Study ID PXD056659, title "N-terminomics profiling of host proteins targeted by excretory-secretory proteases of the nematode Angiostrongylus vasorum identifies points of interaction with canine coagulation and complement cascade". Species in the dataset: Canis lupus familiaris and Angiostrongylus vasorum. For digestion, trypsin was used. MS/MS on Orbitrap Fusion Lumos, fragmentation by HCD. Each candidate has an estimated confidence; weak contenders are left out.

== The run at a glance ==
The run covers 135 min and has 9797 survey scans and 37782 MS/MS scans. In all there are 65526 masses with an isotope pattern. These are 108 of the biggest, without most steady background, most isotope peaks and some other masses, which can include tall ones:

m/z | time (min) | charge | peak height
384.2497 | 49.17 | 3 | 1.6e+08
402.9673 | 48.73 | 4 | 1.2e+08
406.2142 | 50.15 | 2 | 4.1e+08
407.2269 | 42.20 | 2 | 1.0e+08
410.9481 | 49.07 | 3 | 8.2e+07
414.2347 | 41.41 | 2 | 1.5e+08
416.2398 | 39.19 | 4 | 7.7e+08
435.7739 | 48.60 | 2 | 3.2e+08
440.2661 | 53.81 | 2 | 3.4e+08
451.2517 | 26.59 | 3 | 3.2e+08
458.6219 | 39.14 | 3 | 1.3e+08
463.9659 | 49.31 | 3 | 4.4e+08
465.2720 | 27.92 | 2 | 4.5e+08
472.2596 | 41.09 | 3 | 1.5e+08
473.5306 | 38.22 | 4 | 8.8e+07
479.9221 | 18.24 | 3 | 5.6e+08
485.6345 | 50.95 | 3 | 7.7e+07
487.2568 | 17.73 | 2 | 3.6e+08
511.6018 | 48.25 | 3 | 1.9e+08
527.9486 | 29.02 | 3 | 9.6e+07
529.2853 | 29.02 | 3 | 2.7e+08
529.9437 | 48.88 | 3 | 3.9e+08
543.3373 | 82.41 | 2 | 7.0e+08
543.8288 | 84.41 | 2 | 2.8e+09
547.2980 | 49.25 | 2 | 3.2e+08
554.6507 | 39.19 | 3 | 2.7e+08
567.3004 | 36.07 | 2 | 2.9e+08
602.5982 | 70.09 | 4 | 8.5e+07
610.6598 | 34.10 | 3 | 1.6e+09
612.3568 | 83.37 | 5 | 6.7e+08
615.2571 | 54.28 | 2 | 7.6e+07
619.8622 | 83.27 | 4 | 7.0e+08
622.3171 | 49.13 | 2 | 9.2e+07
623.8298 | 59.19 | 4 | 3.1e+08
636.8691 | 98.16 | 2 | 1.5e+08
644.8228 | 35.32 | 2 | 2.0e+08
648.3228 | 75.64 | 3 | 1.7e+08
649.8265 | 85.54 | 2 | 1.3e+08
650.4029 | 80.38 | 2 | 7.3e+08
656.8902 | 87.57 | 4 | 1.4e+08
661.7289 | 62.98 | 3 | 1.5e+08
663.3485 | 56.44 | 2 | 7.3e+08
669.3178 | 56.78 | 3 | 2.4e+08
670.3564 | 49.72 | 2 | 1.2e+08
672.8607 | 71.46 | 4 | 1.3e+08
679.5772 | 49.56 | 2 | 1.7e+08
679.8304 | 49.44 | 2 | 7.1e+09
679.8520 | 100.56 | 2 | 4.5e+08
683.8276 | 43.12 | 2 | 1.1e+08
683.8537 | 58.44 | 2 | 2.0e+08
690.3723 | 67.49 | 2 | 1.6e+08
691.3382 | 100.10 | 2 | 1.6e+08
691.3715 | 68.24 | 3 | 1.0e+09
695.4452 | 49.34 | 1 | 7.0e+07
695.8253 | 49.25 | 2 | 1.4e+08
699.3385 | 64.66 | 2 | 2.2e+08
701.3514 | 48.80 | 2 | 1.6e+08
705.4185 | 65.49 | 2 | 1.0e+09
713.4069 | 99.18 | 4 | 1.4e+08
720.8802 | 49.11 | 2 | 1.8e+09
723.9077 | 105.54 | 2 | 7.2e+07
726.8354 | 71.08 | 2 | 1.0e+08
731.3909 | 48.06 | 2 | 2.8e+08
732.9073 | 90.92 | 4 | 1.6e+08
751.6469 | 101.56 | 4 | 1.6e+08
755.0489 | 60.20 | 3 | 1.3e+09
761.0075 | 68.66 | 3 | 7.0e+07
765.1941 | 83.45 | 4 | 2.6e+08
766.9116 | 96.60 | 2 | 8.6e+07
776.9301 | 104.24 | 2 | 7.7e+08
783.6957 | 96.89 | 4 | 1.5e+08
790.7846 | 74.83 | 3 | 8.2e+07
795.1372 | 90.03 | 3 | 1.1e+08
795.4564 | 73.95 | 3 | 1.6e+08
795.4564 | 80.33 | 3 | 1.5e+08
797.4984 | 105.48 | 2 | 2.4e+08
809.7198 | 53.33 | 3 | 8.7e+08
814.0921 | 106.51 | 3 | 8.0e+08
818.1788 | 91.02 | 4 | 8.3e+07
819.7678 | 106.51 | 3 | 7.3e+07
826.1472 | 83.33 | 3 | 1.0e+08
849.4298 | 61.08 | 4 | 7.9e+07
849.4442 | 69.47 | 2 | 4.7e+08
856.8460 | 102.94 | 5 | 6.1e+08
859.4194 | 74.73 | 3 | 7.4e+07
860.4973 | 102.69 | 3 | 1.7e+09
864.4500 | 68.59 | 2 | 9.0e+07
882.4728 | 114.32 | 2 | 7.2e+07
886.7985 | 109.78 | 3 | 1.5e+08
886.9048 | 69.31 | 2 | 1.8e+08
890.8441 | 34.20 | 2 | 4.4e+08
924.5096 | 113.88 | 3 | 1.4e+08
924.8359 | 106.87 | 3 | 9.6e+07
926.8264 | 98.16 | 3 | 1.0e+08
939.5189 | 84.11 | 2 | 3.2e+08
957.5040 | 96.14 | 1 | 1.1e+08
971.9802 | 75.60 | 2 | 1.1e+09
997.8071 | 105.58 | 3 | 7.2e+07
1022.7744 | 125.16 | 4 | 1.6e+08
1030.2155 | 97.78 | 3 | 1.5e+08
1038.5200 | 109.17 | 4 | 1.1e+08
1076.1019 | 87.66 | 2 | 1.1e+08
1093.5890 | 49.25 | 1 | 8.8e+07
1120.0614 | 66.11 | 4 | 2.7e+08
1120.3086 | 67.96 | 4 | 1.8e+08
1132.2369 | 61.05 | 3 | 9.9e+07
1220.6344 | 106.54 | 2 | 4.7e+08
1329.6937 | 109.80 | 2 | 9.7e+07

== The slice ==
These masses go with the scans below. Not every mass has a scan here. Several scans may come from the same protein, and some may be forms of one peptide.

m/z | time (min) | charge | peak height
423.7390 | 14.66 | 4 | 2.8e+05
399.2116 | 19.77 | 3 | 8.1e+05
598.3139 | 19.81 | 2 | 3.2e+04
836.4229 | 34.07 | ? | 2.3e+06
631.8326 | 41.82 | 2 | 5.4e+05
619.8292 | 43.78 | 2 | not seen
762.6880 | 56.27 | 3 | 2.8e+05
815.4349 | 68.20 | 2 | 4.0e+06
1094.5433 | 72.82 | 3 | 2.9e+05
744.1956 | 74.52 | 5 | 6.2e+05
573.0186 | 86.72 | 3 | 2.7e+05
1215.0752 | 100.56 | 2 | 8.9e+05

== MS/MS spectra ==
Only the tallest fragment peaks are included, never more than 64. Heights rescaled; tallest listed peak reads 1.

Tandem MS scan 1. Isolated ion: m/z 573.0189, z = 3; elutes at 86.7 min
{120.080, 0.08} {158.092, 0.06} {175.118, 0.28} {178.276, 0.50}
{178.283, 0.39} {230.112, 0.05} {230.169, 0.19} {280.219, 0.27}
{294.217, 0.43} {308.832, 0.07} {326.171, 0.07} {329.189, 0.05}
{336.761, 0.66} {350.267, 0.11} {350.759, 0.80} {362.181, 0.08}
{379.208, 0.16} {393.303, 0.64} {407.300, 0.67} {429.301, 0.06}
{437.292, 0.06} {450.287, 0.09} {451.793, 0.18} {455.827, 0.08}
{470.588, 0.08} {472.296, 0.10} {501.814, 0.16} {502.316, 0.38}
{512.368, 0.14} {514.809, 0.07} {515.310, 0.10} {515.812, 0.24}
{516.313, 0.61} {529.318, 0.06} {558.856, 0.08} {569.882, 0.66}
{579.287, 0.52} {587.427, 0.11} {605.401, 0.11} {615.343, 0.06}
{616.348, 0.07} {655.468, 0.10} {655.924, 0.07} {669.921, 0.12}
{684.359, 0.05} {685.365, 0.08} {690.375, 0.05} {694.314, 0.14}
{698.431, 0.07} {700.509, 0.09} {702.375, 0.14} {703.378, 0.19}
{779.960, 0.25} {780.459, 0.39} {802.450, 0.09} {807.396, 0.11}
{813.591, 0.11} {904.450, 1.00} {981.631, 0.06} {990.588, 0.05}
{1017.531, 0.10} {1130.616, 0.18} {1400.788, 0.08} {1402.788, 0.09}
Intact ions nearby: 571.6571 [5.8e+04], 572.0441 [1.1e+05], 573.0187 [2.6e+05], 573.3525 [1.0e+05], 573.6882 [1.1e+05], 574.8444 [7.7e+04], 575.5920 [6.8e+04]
Fragment assignments: none
Top hit: unidentified

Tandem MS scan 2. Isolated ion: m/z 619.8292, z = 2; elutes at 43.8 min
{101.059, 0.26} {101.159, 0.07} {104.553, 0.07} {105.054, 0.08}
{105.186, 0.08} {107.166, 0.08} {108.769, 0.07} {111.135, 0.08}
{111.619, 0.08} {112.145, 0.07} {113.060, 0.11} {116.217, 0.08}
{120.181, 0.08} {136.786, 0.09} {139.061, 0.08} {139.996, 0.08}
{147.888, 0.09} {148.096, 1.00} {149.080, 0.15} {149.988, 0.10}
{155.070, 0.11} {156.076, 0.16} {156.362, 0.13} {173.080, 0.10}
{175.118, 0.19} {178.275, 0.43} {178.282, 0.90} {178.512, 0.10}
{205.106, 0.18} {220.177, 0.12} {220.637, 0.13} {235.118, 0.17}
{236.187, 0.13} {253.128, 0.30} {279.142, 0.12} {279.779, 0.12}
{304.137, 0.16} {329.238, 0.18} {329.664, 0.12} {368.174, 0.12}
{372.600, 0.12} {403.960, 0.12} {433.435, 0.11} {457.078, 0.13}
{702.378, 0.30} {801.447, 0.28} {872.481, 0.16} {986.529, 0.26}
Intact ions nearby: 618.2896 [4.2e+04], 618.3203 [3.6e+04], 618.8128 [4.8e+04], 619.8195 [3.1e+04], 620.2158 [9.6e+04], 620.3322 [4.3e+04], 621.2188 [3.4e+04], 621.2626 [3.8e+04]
Fragment assignments: 253.128 y2 | 702.378 b5 | 801.447 b6 | 986.529 b8 | 329.238 b1 | 235.118 y2-18 | 156.076 y1 | 872.481 b7
Top hit: (+229.16)-VVGGC(+57.02)VANPH 99%
Protein: Plasminogen (PLG, A0A8C0N481, Canis lupus)

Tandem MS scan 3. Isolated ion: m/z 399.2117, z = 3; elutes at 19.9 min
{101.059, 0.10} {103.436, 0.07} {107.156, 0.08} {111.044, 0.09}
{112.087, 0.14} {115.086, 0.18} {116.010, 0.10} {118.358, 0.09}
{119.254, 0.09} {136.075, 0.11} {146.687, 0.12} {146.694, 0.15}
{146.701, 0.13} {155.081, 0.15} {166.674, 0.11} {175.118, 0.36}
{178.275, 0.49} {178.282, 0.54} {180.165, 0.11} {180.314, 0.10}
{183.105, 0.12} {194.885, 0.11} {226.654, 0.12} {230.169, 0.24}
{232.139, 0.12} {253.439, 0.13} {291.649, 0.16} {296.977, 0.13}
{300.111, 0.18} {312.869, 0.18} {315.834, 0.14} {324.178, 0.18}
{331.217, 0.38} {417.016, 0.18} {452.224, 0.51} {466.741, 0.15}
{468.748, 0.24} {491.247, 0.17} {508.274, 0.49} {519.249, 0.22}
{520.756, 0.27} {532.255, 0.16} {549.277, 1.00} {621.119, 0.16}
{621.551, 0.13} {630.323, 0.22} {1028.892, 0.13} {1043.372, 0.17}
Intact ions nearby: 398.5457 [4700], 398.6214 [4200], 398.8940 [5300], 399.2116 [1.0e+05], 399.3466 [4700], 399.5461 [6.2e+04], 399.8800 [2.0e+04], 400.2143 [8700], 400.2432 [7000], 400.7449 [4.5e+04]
Fragment assignments: 549.277 y5 | 452.224 y4 | 331.217 b1 | 175.118 y1 | 230.169 whole tag | 630.323 b3-17 | 324.178 b3^2 | 491.247 b2 | 532.255 y5-17 | 112.087 imm. R-17 | 232.139 y2 | 136.075 imm. Y
Top hit: (+229.16)-TC(+57.02)RPGYGR 99%
Protein: Complement component 4 binding protein alpha (LOC100855476, A0A8C0YYV5, Canis lupus)

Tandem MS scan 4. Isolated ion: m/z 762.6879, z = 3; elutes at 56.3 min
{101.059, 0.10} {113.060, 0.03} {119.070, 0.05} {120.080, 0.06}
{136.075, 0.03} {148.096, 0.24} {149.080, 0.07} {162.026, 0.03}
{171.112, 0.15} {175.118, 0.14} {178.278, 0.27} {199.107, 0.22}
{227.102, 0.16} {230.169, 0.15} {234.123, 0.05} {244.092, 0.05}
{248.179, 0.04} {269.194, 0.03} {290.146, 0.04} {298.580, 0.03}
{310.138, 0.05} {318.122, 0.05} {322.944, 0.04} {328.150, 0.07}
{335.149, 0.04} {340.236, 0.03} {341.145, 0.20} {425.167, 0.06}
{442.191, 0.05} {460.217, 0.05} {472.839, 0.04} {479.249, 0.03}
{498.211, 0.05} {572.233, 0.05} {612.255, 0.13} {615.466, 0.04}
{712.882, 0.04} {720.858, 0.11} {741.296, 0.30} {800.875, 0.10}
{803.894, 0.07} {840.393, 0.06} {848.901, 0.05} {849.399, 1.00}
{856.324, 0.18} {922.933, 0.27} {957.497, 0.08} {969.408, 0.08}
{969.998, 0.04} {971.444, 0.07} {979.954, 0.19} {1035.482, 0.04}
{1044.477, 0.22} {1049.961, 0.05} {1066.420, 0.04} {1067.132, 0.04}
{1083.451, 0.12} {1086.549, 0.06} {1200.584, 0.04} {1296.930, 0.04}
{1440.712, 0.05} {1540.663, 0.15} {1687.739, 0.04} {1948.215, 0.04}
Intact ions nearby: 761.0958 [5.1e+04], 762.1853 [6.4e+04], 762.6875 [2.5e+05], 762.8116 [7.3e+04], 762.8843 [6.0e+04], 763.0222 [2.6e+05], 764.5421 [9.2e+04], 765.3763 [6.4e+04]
Fragment assignments: 849.399 y11^2 | 741.296 y5 | 922.933 y12^2 | 199.107 b2 | 1044.477 y14^2 | 341.145 int. PEN | 979.954 y13^2 | 856.324 y6 | 227.102 int. PE | 230.169 whole tag | 171.112 a2 | 175.118 y1 | 612.255 y4 | 1083.451 y8 | 720.858 y9^2 | 800.875 y10^2 | 969.408 y7 | 957.497 int. PC(+57.02)K(+229.16)NLD | 328.150 b3 | 971.444 y13-17^2 | 425.167 b4-17 | 120.080 imm. F | 840.393 y11-18^2 | 1440.712 y9 | 442.191 b4 | 318.122 y2-17 | 244.092 int. EN | 310.138 b3-18 | 498.211 y3 | 572.233 b5-17 | 335.149 y2 | 1066.420 y8-17 | 136.075 imm. Y
Top hit: TPENFPC(+57.02)K(+229.16)NLDENYC(+57.02)R 99%
Protein: Plasminogen (PLG, A0A8C0N481, Canis lupus)

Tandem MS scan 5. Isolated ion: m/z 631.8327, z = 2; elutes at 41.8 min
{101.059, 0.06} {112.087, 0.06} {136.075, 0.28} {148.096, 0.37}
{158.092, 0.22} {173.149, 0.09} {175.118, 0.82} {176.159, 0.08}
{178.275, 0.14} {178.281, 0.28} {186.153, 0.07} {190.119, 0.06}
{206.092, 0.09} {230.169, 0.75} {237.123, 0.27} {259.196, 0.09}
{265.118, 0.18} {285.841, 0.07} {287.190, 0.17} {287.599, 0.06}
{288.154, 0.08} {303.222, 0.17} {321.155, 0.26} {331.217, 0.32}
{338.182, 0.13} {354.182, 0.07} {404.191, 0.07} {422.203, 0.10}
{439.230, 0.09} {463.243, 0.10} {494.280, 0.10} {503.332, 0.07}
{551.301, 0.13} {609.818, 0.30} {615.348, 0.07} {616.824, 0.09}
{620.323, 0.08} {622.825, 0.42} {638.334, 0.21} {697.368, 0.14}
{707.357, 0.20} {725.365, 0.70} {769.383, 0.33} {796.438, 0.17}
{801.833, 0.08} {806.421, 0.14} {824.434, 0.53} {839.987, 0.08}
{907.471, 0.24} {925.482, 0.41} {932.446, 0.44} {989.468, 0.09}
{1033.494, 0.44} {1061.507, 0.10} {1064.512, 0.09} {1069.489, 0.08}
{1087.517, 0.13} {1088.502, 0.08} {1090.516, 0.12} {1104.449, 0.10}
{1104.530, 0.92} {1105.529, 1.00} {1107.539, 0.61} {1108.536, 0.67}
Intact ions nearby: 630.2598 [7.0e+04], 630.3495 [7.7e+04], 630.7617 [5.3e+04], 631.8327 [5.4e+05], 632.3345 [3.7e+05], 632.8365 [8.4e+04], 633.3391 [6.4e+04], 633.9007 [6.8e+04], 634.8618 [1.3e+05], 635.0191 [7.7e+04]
Fragment assignments: 175.118 y1 | 230.169 whole tag | 725.365 b5 | 824.434 b6 | 932.446 y8 | 622.825 p-18^2 | 925.482 b7 | 769.383 y7 | 331.217 b1 | 136.075 imm. Y | 237.123 int. TY-28 | 321.155 y2-17 | 907.471 b7-18 | 158.092 y1-17 | 638.334 b4 | 707.357 b5-18 | 265.118 int. TY | 796.438 a6 | 303.222 a1 | 806.421 b6-18 | 697.368 a5 | 338.182 y2 | 551.301 b3 | 422.203 y3-17 | 494.280 b2 | 439.230 y3 | 620.323 b4-18 | 288.154 int. SVT | 112.087 imm. R-17
Top hit: (+229.16)-TYGSSVTYR 99%
Protein: Complement component 4 binding protein alpha (LOC100855476, A0A8C0YYV5, Canis lupus)

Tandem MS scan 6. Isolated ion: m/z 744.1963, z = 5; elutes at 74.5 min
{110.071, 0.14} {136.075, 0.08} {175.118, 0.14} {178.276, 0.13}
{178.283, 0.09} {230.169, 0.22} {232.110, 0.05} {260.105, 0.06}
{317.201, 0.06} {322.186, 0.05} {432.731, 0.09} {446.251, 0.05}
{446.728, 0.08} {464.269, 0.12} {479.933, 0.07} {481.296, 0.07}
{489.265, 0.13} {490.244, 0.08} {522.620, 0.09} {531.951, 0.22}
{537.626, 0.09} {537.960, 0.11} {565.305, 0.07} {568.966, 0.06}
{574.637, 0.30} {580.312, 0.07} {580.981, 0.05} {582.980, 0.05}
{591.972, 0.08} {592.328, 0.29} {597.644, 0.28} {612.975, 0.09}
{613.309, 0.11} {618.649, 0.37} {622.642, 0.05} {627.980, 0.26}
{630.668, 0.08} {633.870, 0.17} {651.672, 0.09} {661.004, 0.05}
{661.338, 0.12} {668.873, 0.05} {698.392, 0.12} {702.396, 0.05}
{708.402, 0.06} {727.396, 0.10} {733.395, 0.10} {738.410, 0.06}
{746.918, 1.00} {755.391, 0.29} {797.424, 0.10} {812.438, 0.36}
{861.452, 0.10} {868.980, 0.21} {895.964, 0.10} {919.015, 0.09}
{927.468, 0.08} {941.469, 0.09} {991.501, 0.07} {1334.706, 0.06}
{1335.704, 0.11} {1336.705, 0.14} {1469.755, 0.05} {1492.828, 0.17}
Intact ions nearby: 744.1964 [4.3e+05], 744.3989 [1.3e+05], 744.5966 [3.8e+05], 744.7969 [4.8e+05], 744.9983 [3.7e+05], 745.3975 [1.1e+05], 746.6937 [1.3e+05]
Fragment assignments: 746.918 y11^2 | 812.438 y12^2 | 574.637 b10^3 | 592.328 b3 | 755.391 b4 | 627.980 b11^3 | 230.169 whole tag | 531.951 b9^3 | 868.980 y13^2 | 1492.828 y11 | 633.870 y9^2 | 175.118 y1 | 110.071 imm. H | 489.265 b8^3 | 698.392 y10^2 | 464.269 b2 | 661.338 b12^3 iso1 | 797.424 b9^2 | 727.396 a4 | 733.395 b8^2 | 861.452 b10^2 | 941.469 b11^2 | 490.244 b6^2 | 446.728 b5^2 | 136.075 imm. Y | 708.402 y6 | 738.410 y11-17^2 | 317.201 b1 | 260.105 int. C(+57.02)V | 661.004 b12^3 | 668.873 b7^2 | 232.110 int. C(+57.02)V-28 | 702.396 int. SK(+229.16)EQ | 322.186 y2 | 446.251 b7^3
Top hit: (+229.16)-SFQYHSK(+229.16)EQQC(+57.02)VIMPENSK(+229.16)SSIVFR 99%
Protein: Plasminogen (PLG, A0A8C0N481, Canis lupus)

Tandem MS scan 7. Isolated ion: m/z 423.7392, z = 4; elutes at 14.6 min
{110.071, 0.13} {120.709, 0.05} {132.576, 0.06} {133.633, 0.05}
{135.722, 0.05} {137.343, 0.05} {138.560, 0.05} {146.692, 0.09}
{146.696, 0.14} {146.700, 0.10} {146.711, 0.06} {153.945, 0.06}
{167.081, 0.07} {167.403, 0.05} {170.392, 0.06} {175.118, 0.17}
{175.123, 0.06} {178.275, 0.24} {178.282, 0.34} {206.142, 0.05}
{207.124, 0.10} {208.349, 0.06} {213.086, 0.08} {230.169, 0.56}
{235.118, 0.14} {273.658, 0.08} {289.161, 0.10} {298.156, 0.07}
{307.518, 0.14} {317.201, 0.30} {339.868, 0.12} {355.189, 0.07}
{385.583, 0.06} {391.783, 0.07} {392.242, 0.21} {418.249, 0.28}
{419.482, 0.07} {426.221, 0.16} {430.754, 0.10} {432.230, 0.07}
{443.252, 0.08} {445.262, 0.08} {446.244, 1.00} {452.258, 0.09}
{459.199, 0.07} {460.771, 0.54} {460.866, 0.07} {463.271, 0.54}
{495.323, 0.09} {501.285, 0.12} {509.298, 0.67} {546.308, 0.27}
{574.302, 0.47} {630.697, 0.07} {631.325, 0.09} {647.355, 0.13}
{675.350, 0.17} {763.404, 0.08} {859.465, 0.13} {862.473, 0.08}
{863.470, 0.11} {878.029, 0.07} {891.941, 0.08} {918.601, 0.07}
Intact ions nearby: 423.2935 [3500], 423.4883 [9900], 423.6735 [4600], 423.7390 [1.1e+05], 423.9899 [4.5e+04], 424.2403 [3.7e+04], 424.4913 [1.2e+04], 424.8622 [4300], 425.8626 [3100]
Fragment assignments: 446.244 b2 | 509.298 y6^2 | 230.169 whole tag | 460.771 y5^2 | 574.302 b3 | 317.201 b1 | 418.249 a2 | 546.308 a3 | 392.242 y4^2 | 675.350 b4 | 175.118 y1 | 426.221 y3 | 307.518 y5^3 | 235.118 int. PH | 110.071 imm. H | 647.355 a4 | 339.868 y6^3 | 207.124 int. PH-28 | 289.161 y2 | 495.323 int. HK(+229.16) | 452.258 y5-17^2 | 419.482 p-17^4
Top hit: (+229.16)-SEQTPHK(+229.16)HNR 99%
Protein: Plasminogen (PLG, A0A8C0N481, Canis lupus)

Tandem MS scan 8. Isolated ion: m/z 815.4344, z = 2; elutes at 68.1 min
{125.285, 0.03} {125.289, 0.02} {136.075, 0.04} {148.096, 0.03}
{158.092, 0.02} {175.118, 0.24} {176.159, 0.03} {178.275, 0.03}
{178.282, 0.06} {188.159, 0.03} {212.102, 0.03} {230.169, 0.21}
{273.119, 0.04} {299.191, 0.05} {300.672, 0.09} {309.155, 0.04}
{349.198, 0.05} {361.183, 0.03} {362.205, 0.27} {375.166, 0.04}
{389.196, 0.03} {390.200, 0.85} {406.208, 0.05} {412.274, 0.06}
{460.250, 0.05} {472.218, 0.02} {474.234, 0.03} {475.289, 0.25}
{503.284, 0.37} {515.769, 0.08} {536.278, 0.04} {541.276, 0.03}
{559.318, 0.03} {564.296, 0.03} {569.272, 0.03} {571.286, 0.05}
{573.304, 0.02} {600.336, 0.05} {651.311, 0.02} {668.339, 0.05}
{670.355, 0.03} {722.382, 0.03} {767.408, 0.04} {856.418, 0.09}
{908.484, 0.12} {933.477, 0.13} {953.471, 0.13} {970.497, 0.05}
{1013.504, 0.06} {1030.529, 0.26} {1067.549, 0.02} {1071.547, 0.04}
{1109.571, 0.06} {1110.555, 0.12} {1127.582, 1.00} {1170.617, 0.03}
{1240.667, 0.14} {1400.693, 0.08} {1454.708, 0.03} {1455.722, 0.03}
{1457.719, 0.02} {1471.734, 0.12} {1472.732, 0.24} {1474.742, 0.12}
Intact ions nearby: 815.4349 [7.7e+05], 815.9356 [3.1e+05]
Fragment assignments: 1127.582 y10 | 390.200 b1 | 503.284 b2 | 362.205 a1 | 1030.529 y9 | 475.289 a2 | 175.118 y1 | 230.169 whole tag | 1240.667 y11 | 933.477 y8 | 1110.555 y10-17 | 908.484 b6 | 515.769 y9^2 | 1013.504 y9-17 | 1109.571 y10-18 | 600.336 b3 | 571.286 int. PPNYV | 460.250 y4 | 406.208 int. PPPN | 668.339 int. PPPNYV | 1071.547 b7 | 273.119 y2-17 | 136.075 imm. Y | 375.166 int. PNY | 309.155 int. PPN | 212.102 int. PN | 722.382 y6 | 569.272 int. PPPNY | 559.318 y5 | 474.234 int. PNYV | 1170.617 b8 | 670.355 int. PPNYVV | 361.183 y3 | 564.296 y10^2 | 472.218 int. PPNY | 158.092 y1-17 | 573.304 int. PNYVV
Top hit: (+229.16)-C(+57.02)LPPPNYVVADR 99%
Protein: Plasminogen (PLG, A0A8C0N481, Canis lupus)

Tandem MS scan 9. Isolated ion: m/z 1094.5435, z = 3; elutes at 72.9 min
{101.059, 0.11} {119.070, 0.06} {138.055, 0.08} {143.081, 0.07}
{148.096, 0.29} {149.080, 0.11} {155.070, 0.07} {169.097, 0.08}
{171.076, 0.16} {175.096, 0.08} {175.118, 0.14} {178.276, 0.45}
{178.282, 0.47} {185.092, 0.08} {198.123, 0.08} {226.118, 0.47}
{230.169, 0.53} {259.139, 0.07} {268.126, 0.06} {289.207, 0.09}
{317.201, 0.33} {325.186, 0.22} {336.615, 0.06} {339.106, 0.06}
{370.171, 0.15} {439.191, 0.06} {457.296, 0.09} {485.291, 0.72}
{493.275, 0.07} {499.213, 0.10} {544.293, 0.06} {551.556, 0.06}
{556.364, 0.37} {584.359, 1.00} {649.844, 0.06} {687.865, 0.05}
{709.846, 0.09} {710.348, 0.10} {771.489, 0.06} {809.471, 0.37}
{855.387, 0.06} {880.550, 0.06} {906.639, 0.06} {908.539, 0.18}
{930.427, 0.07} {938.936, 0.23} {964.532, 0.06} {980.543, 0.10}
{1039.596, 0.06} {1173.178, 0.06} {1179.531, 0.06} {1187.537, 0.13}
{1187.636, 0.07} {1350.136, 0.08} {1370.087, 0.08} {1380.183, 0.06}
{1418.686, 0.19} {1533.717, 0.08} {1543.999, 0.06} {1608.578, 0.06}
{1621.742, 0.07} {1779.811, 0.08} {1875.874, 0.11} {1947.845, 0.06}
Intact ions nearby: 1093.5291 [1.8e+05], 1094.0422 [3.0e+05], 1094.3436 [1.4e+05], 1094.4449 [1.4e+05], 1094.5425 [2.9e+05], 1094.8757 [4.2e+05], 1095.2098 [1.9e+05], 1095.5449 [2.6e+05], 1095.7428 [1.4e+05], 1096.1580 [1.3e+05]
Fragment assignments: 584.359 b4 | 485.291 b3 | 230.169 whole tag | 809.471 b6 | 556.364 a4 | 317.201 b1 | 325.186 int. VPQ | 1418.686 y10 | 908.539 b7 | 370.171 int. PSGQ | 175.118 y1 | 1187.537 y20^2 | 1875.874 y15 | 980.543 y7 | 710.348 y10^2 iso1 | 499.213 int. PSGQE | 289.207 a1 | 709.846 y10^2 | 457.296 a3 | 1533.717 y11 | 493.275 int. PAVPQ
Top hit: (+229.16)-SPAVPQVPSGQEPSASDC(+57.02)MFGNGK(+229.16)GYR 85%; other 15%
Protein: Plasminogen (PLG, A0A8C0N481, Canis lupus)

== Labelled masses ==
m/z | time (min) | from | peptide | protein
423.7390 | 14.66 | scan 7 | (+229.16)-SEQTPHK(+229.16)HNR | PLG
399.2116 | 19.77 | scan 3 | (+229.16)-TC(+57.02)RPGYGR | Complement component 4 binding protein alpha (A0A8C0YYV5)
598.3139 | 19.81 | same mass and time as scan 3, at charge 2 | (+229.16)-TC(+57.02)RPGYGR | Complement component 4 binding protein alpha (A0A8C0YYV5)
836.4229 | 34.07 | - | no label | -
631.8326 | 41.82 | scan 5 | (+229.16)-TYGSSVTYR | Complement component 4 binding protein alpha (A0A8C0YYV5)
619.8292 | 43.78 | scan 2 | (+229.16)-VVGGC(+57.02)VANPH | PLG
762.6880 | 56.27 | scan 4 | TPENFPC(+57.02)K(+229.16)NLDENYC(+57.02)R | PLG
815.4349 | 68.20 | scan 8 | (+229.16)-C(+57.02)LPPPNYVVADR | PLG
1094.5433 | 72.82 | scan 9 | (+229.16)-SPAVPQVPSGQEPSASDC(+57.02)MFGNGK(+229.16)GYR | PLG
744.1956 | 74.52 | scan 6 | (+229.16)-SFQYHSK(+229.16)EQQC(+57.02)VIMPENSK(+229.16)SSIVFR | PLG
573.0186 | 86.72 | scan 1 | no label | -
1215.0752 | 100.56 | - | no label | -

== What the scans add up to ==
- Scans 2, 4, 6, 7, 8 and 9: 6 peptides of Plasminogen (PLG, A0A8C0N481, Canis lupus). These scans cover residues 63-87, 300-325, 466-492, 583-592 and 687-698 of its 812 residues.
- Scans 3 and 5: 2 peptides of Complement component 4 binding protein alpha (LOC100855476, A0A8C0YYV5, Canis lupus). These scans cover residues 86-93 and 201-209 of its 606 residues.